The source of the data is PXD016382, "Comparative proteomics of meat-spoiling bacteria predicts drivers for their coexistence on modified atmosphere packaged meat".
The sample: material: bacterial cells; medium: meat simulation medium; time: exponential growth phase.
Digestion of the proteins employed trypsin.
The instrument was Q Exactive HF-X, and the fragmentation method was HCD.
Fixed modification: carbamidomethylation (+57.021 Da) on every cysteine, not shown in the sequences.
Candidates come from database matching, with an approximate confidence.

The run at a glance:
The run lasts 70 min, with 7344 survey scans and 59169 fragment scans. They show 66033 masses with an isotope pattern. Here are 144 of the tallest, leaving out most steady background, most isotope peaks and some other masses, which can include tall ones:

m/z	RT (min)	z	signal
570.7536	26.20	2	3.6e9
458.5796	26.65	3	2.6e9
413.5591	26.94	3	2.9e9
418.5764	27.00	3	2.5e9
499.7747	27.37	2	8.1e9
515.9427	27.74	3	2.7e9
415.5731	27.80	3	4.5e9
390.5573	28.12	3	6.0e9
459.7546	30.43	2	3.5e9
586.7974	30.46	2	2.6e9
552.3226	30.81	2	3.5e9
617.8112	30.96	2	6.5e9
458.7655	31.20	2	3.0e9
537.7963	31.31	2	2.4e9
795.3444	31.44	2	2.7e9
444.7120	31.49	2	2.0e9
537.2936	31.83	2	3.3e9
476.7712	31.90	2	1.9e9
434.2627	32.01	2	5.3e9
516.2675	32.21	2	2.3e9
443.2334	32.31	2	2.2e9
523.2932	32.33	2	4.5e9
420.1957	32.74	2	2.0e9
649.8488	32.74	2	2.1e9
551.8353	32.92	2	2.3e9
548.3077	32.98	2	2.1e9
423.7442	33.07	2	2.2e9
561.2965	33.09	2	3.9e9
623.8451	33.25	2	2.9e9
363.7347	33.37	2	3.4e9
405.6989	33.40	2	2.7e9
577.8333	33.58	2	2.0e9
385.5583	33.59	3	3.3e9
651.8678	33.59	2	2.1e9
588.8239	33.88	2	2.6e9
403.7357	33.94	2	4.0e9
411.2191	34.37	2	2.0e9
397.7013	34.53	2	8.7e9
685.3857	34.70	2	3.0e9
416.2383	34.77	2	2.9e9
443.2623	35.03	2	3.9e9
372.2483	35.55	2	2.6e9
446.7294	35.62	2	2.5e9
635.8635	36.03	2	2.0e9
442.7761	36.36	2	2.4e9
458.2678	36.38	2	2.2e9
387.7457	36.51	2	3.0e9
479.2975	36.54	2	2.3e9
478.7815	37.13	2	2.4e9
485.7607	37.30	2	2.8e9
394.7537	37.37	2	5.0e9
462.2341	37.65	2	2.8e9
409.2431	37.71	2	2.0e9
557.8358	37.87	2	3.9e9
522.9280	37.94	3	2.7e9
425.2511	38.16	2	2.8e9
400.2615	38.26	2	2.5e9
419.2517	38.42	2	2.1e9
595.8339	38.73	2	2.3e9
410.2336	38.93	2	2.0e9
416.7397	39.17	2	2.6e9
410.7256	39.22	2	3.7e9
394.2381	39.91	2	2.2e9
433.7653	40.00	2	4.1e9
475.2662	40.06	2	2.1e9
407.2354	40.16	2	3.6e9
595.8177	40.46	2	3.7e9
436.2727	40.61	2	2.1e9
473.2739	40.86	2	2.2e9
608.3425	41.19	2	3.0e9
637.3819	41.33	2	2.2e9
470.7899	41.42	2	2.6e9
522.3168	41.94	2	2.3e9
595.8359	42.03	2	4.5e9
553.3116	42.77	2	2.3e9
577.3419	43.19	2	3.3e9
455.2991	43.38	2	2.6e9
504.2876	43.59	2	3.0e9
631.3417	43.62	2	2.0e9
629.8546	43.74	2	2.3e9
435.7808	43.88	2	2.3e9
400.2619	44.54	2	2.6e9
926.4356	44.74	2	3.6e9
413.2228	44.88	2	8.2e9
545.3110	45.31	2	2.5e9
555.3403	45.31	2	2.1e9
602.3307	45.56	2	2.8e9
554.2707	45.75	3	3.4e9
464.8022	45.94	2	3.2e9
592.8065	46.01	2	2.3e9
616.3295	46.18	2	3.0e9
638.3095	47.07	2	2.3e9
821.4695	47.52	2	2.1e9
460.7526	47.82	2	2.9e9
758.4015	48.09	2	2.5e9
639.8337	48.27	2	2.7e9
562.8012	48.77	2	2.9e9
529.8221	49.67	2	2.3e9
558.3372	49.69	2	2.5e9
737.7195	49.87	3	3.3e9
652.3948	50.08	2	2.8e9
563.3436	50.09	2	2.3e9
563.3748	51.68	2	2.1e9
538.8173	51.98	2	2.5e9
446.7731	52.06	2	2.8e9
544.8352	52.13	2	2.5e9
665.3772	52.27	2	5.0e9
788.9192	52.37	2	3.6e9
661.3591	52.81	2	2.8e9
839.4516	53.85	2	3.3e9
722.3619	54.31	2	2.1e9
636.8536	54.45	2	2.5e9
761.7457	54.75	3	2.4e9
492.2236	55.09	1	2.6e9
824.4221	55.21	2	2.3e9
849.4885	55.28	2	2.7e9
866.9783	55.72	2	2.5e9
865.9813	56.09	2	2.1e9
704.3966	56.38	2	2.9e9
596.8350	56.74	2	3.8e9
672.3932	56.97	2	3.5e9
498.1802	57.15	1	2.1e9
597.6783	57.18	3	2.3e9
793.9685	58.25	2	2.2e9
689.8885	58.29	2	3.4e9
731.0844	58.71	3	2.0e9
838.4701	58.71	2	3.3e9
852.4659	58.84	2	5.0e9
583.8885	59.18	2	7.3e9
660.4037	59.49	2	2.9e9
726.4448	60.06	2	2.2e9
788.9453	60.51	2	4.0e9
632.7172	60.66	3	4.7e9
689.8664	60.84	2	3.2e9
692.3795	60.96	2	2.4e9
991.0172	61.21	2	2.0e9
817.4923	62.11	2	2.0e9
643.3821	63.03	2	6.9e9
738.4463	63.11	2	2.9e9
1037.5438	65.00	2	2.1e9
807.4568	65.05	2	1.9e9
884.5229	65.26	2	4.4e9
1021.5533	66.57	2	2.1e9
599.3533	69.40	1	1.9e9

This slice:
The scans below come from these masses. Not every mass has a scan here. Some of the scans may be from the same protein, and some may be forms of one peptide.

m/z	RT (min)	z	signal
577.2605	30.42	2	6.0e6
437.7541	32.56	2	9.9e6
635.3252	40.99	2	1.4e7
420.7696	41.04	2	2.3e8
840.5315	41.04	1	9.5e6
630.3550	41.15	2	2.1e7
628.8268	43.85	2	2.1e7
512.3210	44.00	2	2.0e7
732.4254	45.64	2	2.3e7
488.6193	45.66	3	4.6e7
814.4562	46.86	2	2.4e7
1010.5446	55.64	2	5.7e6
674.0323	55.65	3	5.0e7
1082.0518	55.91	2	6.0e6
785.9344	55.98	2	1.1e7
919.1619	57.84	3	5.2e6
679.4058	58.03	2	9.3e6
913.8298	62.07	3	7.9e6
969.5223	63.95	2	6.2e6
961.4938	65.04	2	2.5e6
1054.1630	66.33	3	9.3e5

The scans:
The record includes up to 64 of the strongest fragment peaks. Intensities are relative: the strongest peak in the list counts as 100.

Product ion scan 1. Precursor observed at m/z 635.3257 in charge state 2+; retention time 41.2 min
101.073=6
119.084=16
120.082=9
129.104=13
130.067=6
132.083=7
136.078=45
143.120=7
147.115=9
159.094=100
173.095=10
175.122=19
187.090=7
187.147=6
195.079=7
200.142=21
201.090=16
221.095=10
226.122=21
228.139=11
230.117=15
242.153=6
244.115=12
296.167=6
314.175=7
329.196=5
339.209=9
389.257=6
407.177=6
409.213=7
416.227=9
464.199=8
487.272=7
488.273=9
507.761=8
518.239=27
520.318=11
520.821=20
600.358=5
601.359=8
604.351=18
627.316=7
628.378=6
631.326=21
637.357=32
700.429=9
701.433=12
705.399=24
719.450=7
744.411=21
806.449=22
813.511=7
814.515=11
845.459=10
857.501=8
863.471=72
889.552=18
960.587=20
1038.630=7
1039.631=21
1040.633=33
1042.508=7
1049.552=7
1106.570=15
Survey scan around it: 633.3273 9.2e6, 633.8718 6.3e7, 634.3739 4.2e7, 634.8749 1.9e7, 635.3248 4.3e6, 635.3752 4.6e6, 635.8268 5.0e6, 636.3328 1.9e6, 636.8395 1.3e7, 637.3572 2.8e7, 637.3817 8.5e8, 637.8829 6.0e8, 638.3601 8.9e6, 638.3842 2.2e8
Best candidate: YGWGTTSQTLR, 0.99
Fragment assignments:
m/z 175.12: y1
m/z 389.26: y3
m/z 604.35: y5
m/z 705.40: y6
m/z 806.45: y7
m/z 863.47: y8
m/z 1049.55: y9
m/z 1106.57: y10
m/z 221.10: b2
m/z 407.18: b3
m/z 464.20: b4
m/z 845.46: y8-H2O
m/z 101.07: imm Q
m/z 136.08: imm Y
m/z 159.09: imm W

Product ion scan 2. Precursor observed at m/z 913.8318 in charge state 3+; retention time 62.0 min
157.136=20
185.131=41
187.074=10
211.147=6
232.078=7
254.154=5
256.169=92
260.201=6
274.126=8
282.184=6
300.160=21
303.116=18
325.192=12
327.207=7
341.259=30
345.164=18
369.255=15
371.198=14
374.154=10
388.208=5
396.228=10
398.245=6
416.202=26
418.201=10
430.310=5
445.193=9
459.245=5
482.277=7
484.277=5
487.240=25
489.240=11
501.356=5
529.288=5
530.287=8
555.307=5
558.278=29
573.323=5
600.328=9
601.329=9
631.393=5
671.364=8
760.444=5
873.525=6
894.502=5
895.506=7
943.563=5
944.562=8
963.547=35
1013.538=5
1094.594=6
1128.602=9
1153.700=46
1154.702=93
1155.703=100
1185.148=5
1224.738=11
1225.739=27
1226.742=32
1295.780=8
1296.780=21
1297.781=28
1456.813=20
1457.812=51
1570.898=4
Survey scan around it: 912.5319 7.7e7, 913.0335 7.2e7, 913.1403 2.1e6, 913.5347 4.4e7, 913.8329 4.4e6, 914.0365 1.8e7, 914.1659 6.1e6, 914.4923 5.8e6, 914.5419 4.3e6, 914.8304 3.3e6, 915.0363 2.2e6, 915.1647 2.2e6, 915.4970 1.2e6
Best candidate: GELALNVQQNHSIQLMPAIQYLMK, 0.90
Fragment assignments:
m/z 963.55: y8
m/z 482.28: y8++
m/z 1094.59: y9
m/z 1128.60: y19++
m/z 1185.15: y20++
m/z 187.07: b2
m/z 300.16: b3
m/z 371.20: b4
m/z 1013.54: y17-NH3++

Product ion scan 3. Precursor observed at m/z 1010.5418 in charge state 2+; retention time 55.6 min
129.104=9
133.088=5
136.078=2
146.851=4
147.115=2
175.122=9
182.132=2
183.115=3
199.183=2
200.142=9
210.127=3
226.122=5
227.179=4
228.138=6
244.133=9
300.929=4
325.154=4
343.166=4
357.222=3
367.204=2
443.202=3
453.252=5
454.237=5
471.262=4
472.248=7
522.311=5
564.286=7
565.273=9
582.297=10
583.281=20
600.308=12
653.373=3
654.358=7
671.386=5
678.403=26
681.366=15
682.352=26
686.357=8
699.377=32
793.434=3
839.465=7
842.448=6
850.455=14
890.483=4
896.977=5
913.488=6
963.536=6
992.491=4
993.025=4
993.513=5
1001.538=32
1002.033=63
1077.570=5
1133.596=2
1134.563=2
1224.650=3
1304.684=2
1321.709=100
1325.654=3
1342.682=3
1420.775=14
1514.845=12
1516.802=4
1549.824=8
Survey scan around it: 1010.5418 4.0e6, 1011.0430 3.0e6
Best candidate: QVDKEVPFNIGDGVSFIR, 0.99
Fragment assignments:
m/z 175.12: y1
m/z 522.31: y4
m/z 678.40: y6
m/z 793.43: y7
m/z 850.46: y8
m/z 963.54: y9
m/z 1224.65: y11
m/z 1321.71: y12
m/z 1420.78: y13
m/z 1549.82: y14
m/z 839.47: y15++
m/z 896.98: y16++
m/z 228.14: b2
m/z 343.17: b3
m/z 471.26: b4
m/z 600.31: b5
m/z 699.38: b6
m/z 1342.68: b12
m/z 1304.68: y12-NH3
m/z 210.13: b2-H2O
m/z 325.15: b3-H2O
m/z 453.25: b4-H2O
m/z 454.24: b4-NH3
m/z 582.30: b5-H2O
m/z 583.28: b5-NH3
m/z 681.37: b6-H2O
m/z 682.35: b6-NH3
m/z 1325.65: b12-NH3
m/z 200.14: a2
m/z 671.39: a6
m/z 1001.54: precursor-H2O++
m/z 1002.03: precursor-NH3++
m/z 244.13: int(DK)
m/z 472.25: int(VDKE)

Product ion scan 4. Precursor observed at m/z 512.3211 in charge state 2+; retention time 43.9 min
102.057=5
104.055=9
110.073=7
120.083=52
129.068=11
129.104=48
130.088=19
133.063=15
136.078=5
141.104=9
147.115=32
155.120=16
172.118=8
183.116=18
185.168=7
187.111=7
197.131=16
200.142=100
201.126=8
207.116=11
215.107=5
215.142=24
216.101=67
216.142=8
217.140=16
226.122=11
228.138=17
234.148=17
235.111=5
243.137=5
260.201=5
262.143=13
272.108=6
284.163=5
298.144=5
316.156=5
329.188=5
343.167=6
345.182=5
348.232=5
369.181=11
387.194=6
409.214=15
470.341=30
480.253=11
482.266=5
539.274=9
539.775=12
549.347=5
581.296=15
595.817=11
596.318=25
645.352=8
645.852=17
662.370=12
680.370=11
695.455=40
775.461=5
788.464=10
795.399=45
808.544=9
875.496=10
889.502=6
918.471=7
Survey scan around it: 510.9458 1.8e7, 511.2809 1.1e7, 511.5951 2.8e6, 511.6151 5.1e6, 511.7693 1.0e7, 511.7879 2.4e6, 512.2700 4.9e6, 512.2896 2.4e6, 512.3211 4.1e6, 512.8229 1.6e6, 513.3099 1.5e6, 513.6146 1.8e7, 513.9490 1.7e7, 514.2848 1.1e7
Best candidate: TNLPQPLLK, 0.99
Fragment assignments:
m/z 147.12: y1
m/z 260.20: y2
m/z 470.34: y4
m/z 695.46: y6
m/z 348.23: y6++
m/z 808.54: y7
m/z 216.10: b2
m/z 329.19: b3
m/z 129.10: y1-H2O
m/z 130.09: y1-NH3
m/z 409.21: b4-NH3
m/z 549.35: int(PQPLL)
Probable co-eluting peptide: NIDVTAFDK, charge 2, m/z 511.77; its peaks: b2 228.14, y2 262.14, b3 343.17, y4 480.25, y6 680.37, y7 795.40

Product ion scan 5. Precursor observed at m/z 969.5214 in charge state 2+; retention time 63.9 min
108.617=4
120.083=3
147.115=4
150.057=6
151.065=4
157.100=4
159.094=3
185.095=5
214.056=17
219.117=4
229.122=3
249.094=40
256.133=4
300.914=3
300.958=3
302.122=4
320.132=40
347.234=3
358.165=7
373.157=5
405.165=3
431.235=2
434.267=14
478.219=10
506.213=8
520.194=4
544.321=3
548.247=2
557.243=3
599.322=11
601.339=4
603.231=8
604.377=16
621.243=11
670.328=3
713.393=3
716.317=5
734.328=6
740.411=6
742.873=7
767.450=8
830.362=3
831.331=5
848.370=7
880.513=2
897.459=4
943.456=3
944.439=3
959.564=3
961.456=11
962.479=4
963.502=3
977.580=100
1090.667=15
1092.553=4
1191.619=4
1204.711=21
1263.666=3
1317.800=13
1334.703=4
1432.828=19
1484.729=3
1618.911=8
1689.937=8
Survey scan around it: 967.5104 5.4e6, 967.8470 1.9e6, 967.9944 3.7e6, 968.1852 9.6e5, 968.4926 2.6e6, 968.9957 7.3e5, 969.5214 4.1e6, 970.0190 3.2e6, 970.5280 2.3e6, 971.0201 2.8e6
Best candidate: TM(ox)AWDLNIPLYGISSLK, 0.99
Fragment assignments:
m/z 147.12: y1
m/z 347.23: y3
m/z 434.27: y4
m/z 604.38: y6
m/z 977.58: y9
m/z 1090.67: y10
m/z 1204.71: y11
m/z 1317.80: y12
m/z 1432.83: y13
m/z 1618.91: y14
m/z 1689.94: y15
m/z 249.09: b2
m/z 320.13: b3
m/z 506.21: b4
m/z 621.24: b5
m/z 734.33: b6
m/z 848.37: b7
m/z 961.46: b8
m/z 959.56: y9-H2O
m/z 185.10: b2-CH4SO
m/z 256.13: b3-CH4SO
m/z 302.12: b3-H2O
m/z 557.24: b5-CH4SO
m/z 603.23: b5-H2O
m/z 670.33: b6-CH4SO
m/z 716.32: b6-H2O
m/z 830.36: b7-H2O
m/z 897.46: b8-CH4SO
m/z 943.46: b8-H2O
m/z 944.44: b8-NH3
m/z 478.22: a4
m/z 229.12: int(DL)
m/z 373.16: int(AWD)
m/z 405.17: int(M(ox)AW)
m/z 431.24: int(PLYG)
m/z 520.19: int(M(ox)AWD)
m/z 544.32: int(PLYGI)
m/z 159.09: imm W

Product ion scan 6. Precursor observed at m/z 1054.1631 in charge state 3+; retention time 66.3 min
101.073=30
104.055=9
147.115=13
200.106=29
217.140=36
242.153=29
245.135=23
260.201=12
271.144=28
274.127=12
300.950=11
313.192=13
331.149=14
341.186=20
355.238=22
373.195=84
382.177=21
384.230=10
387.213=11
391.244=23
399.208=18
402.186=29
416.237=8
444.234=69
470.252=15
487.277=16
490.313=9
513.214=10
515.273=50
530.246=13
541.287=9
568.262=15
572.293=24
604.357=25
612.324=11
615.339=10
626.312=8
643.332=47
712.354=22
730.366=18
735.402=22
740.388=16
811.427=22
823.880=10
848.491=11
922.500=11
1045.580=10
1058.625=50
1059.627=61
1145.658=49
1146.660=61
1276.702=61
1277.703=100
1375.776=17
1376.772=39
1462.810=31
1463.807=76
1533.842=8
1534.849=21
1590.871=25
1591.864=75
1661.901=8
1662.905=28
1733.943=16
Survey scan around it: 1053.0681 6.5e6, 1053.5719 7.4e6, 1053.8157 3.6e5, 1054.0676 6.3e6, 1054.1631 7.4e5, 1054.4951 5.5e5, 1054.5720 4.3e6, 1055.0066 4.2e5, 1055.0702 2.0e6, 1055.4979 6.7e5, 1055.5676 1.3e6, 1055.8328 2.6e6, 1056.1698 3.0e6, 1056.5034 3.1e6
Best candidate: MYDNSALIELFDTPNYEFNNTVCNFK picked at isotope +1, 0.40
Fragment assignments:
m/z 147.12: y1
m/z 568.26: y4
m/z 823.88: y13++
m/z 104.06: imm M

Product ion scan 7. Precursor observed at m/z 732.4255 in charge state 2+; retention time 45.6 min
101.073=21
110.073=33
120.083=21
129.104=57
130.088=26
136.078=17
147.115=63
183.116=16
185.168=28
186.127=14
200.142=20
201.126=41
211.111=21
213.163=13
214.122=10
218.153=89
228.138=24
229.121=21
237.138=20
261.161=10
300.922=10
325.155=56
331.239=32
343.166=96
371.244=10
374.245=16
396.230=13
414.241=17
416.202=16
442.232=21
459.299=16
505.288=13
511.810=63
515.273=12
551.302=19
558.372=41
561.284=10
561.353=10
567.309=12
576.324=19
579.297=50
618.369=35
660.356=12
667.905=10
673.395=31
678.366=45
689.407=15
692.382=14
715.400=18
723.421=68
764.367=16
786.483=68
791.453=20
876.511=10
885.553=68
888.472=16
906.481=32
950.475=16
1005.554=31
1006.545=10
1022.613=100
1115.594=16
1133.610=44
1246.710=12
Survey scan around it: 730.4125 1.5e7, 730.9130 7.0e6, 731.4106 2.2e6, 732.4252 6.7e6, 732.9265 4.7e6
Best candidate: EVNVHVIDVQIAK, 0.99
Fragment assignments:
m/z 147.12: y1
m/z 218.15: y2
m/z 331.24: y3
m/z 459.30: y4
m/z 558.37: y5
m/z 673.40: y6
m/z 786.48: y7
m/z 885.55: y8
m/z 1022.61: y9
m/z 511.81: y9++
m/z 618.37: y11++
m/z 667.91: y12++
m/z 229.12: b2
m/z 343.17: b3
m/z 442.23: b4
m/z 579.30: b5
m/z 678.37: b6
m/z 791.45: b7
m/z 396.23: b7++
m/z 906.48: b8
m/z 1005.55: b9
m/z 1133.61: b10
m/z 567.31: b10++
m/z 129.10: y1-H2O
m/z 130.09: y1-NH3
m/z 200.14: y2-H2O
m/z 211.11: b2-H2O
m/z 325.16: b3-H2O
m/z 561.28: b5-H2O
m/z 660.36: b6-H2O
m/z 888.47: b8-H2O
m/z 1115.59: b10-H2O
m/z 201.13: a2
m/z 414.24: a4
m/z 551.30: a5
m/z 723.42: precursor-H2O++
m/z 185.17: int(VI-CO)
m/z 186.13: int(VN-CO)
m/z 213.16: int(VI)
m/z 214.12: int(VN)
m/z 228.14: int(VQ)
m/z 237.14: int(VH)
m/z 101.07: imm Q
m/z 110.07: imm H

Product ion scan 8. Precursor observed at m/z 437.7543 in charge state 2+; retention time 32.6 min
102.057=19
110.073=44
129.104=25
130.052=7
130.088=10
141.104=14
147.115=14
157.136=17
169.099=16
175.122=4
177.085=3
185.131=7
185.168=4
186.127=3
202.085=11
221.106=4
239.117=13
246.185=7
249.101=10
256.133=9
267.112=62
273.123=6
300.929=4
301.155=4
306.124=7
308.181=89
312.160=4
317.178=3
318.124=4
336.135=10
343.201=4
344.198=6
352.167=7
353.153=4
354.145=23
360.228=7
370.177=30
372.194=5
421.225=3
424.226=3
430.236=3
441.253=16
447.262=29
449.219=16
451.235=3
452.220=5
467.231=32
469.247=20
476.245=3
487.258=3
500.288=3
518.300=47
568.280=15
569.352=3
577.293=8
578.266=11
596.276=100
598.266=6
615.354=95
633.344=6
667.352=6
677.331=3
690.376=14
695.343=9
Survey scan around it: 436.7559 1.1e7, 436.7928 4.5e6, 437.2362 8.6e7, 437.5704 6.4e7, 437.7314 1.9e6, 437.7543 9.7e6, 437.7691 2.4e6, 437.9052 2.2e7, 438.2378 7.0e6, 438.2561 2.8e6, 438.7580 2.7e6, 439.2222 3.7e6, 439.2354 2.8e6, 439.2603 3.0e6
Best candidate: none found

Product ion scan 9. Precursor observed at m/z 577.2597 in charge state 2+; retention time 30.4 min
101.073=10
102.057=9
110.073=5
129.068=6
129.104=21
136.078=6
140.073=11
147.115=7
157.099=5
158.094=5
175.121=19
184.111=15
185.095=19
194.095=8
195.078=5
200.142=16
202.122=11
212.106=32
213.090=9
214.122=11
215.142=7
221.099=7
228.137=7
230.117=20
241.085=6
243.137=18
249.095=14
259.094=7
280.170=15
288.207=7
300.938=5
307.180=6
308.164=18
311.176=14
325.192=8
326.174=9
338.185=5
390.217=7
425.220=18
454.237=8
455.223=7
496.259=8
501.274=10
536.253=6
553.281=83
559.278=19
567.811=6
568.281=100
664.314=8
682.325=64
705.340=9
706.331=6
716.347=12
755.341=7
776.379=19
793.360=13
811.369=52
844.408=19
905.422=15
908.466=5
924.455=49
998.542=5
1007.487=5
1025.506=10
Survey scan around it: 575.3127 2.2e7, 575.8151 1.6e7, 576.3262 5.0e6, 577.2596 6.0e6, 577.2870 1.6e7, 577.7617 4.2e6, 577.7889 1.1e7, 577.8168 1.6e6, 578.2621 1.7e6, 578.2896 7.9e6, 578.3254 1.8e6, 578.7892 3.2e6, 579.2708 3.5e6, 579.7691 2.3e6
Best candidate: M(ox)TEAETNWR, 0.90
Fragment assignments:
m/z 175.12: y1
m/z 705.34: y5
m/z 776.38: y6
m/z 905.42: y7
m/z 249.10: b2
m/z 158.09: y1-NH3
m/z 185.10: b2-CH4SO
m/z 221.10: a2
m/z 102.06: imm E
Probable co-eluting peptide: QTLEEGASYR, charge 2, m/z 577.29; its peaks: b2 230.12, y2 338.19, y3 425.22, y4 496.26, y5 553.28, y6 682.33, y7 811.37, y8 924.46, y9 1025.51

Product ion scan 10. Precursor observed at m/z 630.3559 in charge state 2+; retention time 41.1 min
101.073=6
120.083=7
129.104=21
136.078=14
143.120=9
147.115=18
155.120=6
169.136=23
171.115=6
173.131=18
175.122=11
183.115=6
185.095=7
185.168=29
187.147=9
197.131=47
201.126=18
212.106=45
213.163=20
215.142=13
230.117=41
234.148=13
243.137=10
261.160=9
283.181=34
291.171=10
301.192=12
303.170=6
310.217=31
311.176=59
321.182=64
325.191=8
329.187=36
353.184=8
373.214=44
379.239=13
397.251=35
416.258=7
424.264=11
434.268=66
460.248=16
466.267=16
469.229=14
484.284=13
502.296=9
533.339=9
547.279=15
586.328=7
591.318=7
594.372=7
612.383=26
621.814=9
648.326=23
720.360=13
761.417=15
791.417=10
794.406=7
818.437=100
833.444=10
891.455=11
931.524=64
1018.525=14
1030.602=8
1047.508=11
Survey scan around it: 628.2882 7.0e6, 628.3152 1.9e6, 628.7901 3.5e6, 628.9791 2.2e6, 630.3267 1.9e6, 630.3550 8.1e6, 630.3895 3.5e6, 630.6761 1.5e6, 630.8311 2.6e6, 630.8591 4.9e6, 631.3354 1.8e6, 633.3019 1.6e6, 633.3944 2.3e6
Best candidate: GATVIGLTSSPEK, 0.99
Fragment assignments:
m/z 147.12: y1
m/z 373.21: y3
m/z 460.25: y4
m/z 547.28: y5
m/z 648.33: y6
m/z 761.42: y7
m/z 818.44: y8
m/z 931.52: y9
m/z 466.27: y9++
m/z 1030.60: y10
m/z 230.12: b3
m/z 329.19: b4
m/z 612.38: b7
m/z 129.10: y1-H2O
m/z 212.11: b3-H2O
m/z 311.18: b4-H2O
m/z 424.26: b5-H2O
m/z 594.37: b7-H2O
m/z 101.07: a2
m/z 301.19: a4
m/z 143.12: int(IG-CO)
m/z 171.12: int(IG)
m/z 173.13: int(TV-CO)
m/z 183.12: int(TV-H2O)
m/z 185.10: int(SP)
m/z 185.17: int(VI-CO)
m/z 187.15: int(LT-CO)
m/z 197.13: int(LT-H2O)
m/z 201.13: int(TV)
m/z 213.16: int(VI)
m/z 215.14: int(LT)

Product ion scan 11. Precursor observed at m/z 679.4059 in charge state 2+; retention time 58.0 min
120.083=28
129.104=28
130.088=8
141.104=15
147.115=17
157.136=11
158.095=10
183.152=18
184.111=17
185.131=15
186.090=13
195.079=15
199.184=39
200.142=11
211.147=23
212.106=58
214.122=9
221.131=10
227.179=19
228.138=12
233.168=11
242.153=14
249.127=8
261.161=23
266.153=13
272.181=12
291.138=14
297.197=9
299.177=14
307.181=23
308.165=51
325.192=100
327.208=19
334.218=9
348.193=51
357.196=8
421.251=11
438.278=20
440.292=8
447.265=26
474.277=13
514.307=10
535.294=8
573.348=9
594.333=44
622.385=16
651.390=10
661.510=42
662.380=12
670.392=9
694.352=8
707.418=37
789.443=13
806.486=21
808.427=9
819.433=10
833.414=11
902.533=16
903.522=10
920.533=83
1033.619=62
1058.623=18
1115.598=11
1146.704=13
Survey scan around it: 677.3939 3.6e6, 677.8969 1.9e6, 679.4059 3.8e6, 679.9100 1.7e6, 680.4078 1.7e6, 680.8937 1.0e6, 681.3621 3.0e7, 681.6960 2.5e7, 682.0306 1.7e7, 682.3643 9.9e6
Best candidate: NPLINVIFVSNK, 0.99
Fragment assignments:
m/z 147.12: y1
m/z 261.16: y2
m/z 348.19: y3
m/z 447.27: y4
m/z 594.33: y5
m/z 707.42: y6
m/z 806.49: y7
m/z 920.53: y8
m/z 1033.62: y9
m/z 1146.70: y10
m/z 622.39: y11++
m/z 212.11: b2
m/z 325.19: b3
m/z 438.28: b4
m/z 651.39: b6
m/z 129.10: y1-H2O
m/z 130.09: y1-NH3
m/z 195.08: b2-NH3
m/z 307.18: b3-H2O
m/z 308.17: b3-NH3
m/z 421.25: b4-NH3
m/z 535.29: b5-NH3
m/z 184.11: a2
m/z 297.20: a3
m/z 183.15: int(PL-CO)
m/z 199.18: int(LI-CO)
m/z 200.14: int(IN-CO)
m/z 211.15: int(PL)
m/z 214.12: int(NV)
m/z 227.18: int(LI)
m/z 228.14: int(IN)
m/z 327.21: int(INV)
m/z 440.29: int(LINV)
m/z 474.28: int(NVIF)
m/z 120.08: imm F
Probable co-eluting peptide: LWGVLATEEVIK, charge 2, m/z 679.40; its peaks: b3 357.20, y7 789.44, y8 902.53, y10 1058.62

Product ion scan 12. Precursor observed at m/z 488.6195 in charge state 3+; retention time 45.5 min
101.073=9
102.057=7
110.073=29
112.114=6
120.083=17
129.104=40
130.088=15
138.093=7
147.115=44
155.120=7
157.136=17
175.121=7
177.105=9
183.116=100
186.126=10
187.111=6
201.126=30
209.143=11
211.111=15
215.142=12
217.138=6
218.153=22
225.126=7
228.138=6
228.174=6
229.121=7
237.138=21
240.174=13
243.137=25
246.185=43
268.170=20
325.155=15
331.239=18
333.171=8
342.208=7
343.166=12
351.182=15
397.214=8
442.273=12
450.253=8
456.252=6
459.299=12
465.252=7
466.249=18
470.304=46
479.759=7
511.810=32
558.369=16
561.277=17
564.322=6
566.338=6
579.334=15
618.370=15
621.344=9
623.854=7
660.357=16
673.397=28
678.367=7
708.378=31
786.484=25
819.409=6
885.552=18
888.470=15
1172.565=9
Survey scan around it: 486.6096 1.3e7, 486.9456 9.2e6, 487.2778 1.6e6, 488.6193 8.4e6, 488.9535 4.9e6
Same neutral mass as scan 7, at another charge and at about the same time. The peaks in common include scan 7's y3, y4, y5, y6, y7, y8, y9++ and y11++.
Best candidate: EVNVHVIDVQIAK, 0.99
Fragment assignments:
m/z 147.12: y1
m/z 218.15: y2
m/z 331.24: y3
m/z 459.30: y4
m/z 558.37: y5
m/z 673.40: y6
m/z 786.48: y7
m/z 885.55: y8
m/z 511.81: y9++
m/z 618.37: y11++
m/z 229.12: b2
m/z 343.17: b3
m/z 678.37: b6
m/z 623.85: b11++
m/z 129.10: y1-H2O
m/z 130.09: y1-NH3
m/z 442.27: y4-NH3
m/z 211.11: b2-H2O
m/z 325.16: b3-H2O
m/z 660.36: b6-H2O
m/z 888.47: b8-H2O
m/z 102.06: a1
m/z 201.13: a2
m/z 209.14: int(VH-CO)
m/z 228.14: int(VQ)
m/z 237.14: int(VH)
m/z 351.18: int(NVH)
m/z 450.25: int(VNVH)
m/z 456.25: int(IDVQ)
m/z 465.25: int(HVID)
m/z 101.07: imm Q
m/z 110.07: imm H

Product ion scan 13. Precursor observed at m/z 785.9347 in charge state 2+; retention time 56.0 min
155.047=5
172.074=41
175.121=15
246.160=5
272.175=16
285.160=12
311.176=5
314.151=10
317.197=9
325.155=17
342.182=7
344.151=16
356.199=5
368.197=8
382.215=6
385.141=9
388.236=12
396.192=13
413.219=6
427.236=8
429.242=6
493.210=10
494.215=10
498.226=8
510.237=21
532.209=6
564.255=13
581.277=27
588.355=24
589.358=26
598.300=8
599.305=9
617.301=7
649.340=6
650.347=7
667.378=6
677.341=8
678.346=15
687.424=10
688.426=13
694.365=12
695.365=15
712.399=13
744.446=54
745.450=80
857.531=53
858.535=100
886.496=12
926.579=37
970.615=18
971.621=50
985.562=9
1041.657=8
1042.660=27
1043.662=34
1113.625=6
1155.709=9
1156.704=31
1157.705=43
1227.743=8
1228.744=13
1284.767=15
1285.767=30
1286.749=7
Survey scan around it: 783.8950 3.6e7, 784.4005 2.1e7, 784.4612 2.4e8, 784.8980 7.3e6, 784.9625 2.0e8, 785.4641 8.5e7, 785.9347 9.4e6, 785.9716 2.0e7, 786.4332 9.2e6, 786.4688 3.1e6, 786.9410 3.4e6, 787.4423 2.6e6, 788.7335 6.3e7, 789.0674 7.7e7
Best candidate: LDDLQVQEIMIPR picked at isotope +1, 0.80
Fragment assignments:
m/z 175.12: y1
m/z 272.18: y2
m/z 886.50: y7
m/z 985.56: y8
m/z 1113.63: y9
m/z 344.15: b3

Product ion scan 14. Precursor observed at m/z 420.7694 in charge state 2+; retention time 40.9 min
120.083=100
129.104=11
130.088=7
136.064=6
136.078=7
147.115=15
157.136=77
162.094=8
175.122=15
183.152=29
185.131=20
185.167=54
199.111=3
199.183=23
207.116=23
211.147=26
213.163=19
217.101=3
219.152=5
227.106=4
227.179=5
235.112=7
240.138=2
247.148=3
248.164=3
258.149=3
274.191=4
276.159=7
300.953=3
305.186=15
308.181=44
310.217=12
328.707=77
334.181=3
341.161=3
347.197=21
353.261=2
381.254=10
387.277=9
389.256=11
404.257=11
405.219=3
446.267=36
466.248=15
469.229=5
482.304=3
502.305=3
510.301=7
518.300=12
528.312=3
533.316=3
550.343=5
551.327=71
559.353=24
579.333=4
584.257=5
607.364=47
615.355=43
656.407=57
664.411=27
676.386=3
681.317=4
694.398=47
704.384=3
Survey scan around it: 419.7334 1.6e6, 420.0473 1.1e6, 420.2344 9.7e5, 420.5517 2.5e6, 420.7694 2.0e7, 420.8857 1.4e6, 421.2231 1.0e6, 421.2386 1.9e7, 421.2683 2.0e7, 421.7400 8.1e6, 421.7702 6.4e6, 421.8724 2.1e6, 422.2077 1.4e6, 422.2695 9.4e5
Best candidate: ALPLVAEK, 0.95
Fragment assignments:
m/z 147.12: y1
m/z 276.16: y2
m/z 347.20: y3
m/z 446.27: y4
m/z 559.35: y5
m/z 656.41: y6
m/z 328.71: y6++
m/z 185.13: b2
m/z 129.10: y1-H2O
m/z 130.09: y1-NH3
m/z 258.15: y2-H2O
m/z 157.14: a2
m/z 310.22: int(PLV)
m/z 381.25: int(PLVA)
m/z 510.30: int(PLVAE)
Probable co-eluting peptide: RPPDLPDYMR, charge 3, m/z 420.55; its peaks: y1 175.12, b4 466.25, y3 469.23, b5 579.33, y4 584.26, b6 676.39, y5 681.32

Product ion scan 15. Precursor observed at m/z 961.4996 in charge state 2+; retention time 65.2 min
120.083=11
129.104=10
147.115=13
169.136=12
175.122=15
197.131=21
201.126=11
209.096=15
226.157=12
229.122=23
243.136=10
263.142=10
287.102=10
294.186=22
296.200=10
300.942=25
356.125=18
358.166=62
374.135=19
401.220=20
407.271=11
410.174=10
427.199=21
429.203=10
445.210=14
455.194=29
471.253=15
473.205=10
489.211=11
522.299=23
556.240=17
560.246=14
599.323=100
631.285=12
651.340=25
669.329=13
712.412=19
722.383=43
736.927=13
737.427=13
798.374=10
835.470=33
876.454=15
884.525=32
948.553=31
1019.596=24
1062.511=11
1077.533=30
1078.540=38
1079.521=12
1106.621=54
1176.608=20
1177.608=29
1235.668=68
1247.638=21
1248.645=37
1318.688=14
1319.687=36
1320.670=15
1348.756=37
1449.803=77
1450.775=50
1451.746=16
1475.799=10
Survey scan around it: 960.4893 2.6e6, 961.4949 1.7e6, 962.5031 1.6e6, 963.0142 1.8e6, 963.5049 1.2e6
Best candidate: GGDGSVTLESALLAEDIFK, 0.90
Fragment assignments:
m/z 147.12: y1
m/z 294.19: y2
m/z 407.27: y3
m/z 522.30: y4
m/z 651.34: y5
m/z 722.38: y6
m/z 835.47: y7
m/z 948.55: y8
m/z 1019.60: y9
m/z 1106.62: y10
m/z 1235.67: y11
m/z 1348.76: y12
m/z 1449.80: y13
m/z 287.10: b4
m/z 374.14: b5
m/z 473.21: b6
m/z 129.10: y1-H2O
m/z 356.13: b5-H2O
m/z 455.19: b6-H2O
m/z 556.24: b7-H2O
m/z 669.33: b8-H2O
m/z 798.37: b9-H2O
m/z 445.21: a6
m/z 201.13: int(VT)
m/z 243.14: int(LE)
m/z 429.20: int(LAED)
m/z 120.08: imm F
Probable co-eluting peptide: IDELMAAVDSYIPTPER, charge 2, m/z 960.49; its peaks: y1 175.12, b2 229.12, b3 358.17, y3 401.22, b4 471.25, y5 599.32, y6 712.41, y9 1077.53, y10 1176.61, y11 1247.64, y12 1318.69

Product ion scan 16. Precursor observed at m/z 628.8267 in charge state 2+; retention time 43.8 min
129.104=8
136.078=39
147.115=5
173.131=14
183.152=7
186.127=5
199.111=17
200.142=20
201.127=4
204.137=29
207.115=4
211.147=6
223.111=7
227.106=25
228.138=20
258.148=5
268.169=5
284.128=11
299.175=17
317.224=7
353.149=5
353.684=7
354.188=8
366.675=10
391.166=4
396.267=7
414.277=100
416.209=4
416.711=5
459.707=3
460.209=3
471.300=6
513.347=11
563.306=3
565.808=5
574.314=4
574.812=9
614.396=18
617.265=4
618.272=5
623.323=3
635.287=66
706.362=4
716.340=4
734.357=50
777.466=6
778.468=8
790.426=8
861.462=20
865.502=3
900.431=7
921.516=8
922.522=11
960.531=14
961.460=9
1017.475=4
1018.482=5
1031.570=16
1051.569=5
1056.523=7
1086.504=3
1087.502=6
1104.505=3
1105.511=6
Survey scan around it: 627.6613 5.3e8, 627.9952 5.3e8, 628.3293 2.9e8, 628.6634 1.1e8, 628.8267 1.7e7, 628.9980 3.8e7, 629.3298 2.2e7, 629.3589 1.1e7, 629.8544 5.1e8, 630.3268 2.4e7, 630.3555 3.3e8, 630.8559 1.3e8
Best candidate: SIGVNYADVYR, 0.90
Fragment assignments:
m/z 623.32: y5
m/z 900.43: y7
m/z 1056.52: y9
m/z 201.13: b2
m/z 258.15: b3
m/z 173.13: a2
m/z 136.08: imm Y
Probable co-eluting peptide: SFREDVPEGSYTVPLGK, charge 3, m/z 627.66; its peaks: y1 147.12, y2 204.14, y3 317.22, y4 414.28, y5 513.35, y6 614.40, b5 635.29, b6 734.36, y7 777.47, y9 921.52, b9 1017.48, b10 1104.51

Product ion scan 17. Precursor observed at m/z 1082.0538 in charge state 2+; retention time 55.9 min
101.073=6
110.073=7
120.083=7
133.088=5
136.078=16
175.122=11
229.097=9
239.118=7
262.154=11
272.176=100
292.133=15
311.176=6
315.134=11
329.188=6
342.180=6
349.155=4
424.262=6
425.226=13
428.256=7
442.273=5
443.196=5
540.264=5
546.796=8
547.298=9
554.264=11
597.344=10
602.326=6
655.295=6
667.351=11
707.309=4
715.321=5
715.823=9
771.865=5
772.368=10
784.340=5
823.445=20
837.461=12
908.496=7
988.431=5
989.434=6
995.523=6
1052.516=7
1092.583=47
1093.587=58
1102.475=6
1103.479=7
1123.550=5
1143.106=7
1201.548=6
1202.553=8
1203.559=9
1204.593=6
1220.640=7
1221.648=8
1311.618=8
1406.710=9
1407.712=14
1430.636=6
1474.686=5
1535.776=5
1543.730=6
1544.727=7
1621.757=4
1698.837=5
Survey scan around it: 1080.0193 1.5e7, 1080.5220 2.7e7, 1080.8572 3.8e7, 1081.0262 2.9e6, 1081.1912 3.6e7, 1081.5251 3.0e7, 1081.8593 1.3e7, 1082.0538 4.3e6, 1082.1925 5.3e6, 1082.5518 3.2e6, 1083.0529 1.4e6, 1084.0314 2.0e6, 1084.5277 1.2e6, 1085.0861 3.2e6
Best candidate: IAGTVVFYGMAGGDPEPIDPR picked at isotope +1, 0.99
Fragment assignments:
m/z 175.12: y1
m/z 272.18: y2
m/z 597.34: y5
m/z 823.45: y7
m/z 1052.52: y10
m/z 1123.55: y11
m/z 1311.62: y13
m/z 1474.69: y14
m/z 1621.76: y15
m/z 442.27: b5
m/z 908.50: b9
m/z 424.26: b5-H2O
m/z 329.19: int(AGTV)
m/z 120.08: imm F
m/z 136.08: imm Y

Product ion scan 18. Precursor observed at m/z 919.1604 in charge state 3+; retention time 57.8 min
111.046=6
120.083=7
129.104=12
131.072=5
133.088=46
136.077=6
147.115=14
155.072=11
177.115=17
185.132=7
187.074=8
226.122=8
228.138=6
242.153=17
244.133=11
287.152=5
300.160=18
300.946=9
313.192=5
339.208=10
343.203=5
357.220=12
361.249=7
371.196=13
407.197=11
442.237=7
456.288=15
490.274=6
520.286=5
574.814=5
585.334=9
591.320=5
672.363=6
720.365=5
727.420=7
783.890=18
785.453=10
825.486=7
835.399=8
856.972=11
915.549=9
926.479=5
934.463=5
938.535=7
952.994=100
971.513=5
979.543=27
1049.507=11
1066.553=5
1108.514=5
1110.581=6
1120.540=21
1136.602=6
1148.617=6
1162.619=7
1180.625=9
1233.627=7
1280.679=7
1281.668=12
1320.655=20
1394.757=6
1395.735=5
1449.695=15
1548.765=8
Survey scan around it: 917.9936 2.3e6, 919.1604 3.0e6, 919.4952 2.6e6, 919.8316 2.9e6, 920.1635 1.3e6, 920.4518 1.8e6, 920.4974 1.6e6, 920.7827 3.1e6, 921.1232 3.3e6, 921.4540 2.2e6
Against scan 2, the neutral mass is about 15.99 Da heavier. Shared peaks include scan 2's b2, b3 and b4. Shifted by that mass, divided by the ion's charge: scan 2's y8 to 979.54, y8++ to 490.27, y9 to 1110.58, y19++ to 1136.60.
Best candidate: GELALNVQQNHSIQLMPAIQYLM(ox)K, 0.90
Fragment assignments:
m/z 147.12: y1
m/z 979.54: y8
m/z 490.27: y8++
m/z 1110.58: y9
m/z 1136.60: y19++
m/z 187.07: b2
m/z 300.16: b3
m/z 371.20: b4
m/z 129.10: y1-H2O
m/z 915.55: y8-CH4SO
m/z 343.20: a4
m/z 136.08: imm Y
Probable co-eluting peptide: GALAELTNQFDSNLTIK, charge 2, m/z 917.99; its peaks: b3 242.15, b4 313.19, y3 361.25, b5 442.24

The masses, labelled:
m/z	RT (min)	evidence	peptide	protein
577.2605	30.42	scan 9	M(ox)TEAETNWR	tsaB
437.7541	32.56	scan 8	unassigned	-
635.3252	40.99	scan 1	YGWGTTSQTLR	Alpha/beta hydrolase (A0A1D2K056)
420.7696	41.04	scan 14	ALPLVAEK	Asp23/Gls24 family envelope stress response protein (A0A1D2KQA6)
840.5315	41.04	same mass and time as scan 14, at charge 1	ALPLVAEK	Asp23/Gls24 family envelope stress response protein (A0A1D2KQA6)
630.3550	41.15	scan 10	GATVIGLTSSPEK	Quinone oxidoreductase (A0A1D2L2M9)
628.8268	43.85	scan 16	SIGVNYADVYR	Quinone oxidoreductase (A0A1D2L2M9)
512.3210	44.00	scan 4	TNLPQPLLK	Quinone oxidoreductase (A0A1D2L2M9)
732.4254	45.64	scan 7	EVNVHVIDVQIAK	Asp23/Gls24 family envelope stress response protein (A0A1D2KQA6)
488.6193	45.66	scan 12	EVNVHVIDVQIAK	Asp23/Gls24 family envelope stress response protein (A0A1D2KQA6)
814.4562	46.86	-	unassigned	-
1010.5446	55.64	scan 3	QVDKEVPFNIGDGVSFIR	DUF2187 domain-containing protein (A0A1D2KIE5)
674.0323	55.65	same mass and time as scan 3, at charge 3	QVDKEVPFNIGDGVSFIR	DUF2187 domain-containing protein (A0A1D2KIE5)
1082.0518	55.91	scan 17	IAGTVVFYGMAGGDPEPIDPR picked at isotope +1	Quinone oxidoreductase (A0A1D2L2M9)
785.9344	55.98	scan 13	LDDLQVQEIMIPR picked at isotope +1 (uncertain)	Putative magnesium efflux pump (A0A2X0RVI5), if the peptide is right
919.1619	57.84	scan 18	GELALNVQQNHSIQLMPAIQYLM(ox)K	tsaB
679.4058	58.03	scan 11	NPLINVIFVSNK	Alpha/beta hydrolase (A0A1D2K056)
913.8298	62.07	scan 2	GELALNVQQNHSIQLMPAIQYLMK	tsaB
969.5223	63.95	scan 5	TM(ox)AWDLNIPLYGISSLK	tsaB
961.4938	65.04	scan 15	GGDGSVTLESALLAEDIFK	Alpha/beta hydrolase (A0A1D2K056)
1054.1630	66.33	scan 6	MYDNSALIELFDTPNYEFNNTVCNFK picked at isotope +1 (only a guess)	DUF2187 domain-containing protein (A0A1D2KIE5), if the peptide is right

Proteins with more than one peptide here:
- Scans 1, 11 and 15: 3 peptides of Alpha/beta hydrolase (BTBSAS_10159, A0A1D2K056). These scans cover residues 65-75, 94-105 and 214-232 of its 271 residues.
- Scans 2, 5, 9 and 18: 3 peptides of tRNA (Adenosine(37)-N6)-threonylcarbamoyltransferase complex dimerization subunit type 1 TsaB (tsaB, A0A1D2L2W7). These scans cover residues 25-48, 81-97 and 220-228 of its 234 residues.
- Scans 4, 10, 16 and 17: 4 peptides of Quinone oxidoreductase (BTBSAS_160049, A0A1D2L2M9). These scans cover residues 19-27, 37-47, 165-177 and 229-249 of its 322 residues.
- Scans 7, 12 and 14: 2 peptides of Asp23/Gls24 family envelope stress response protein (BTBSAS_100034, A0A1D2KQA6). These scans cover residues 81-88 and 107-119 of its 124 residues.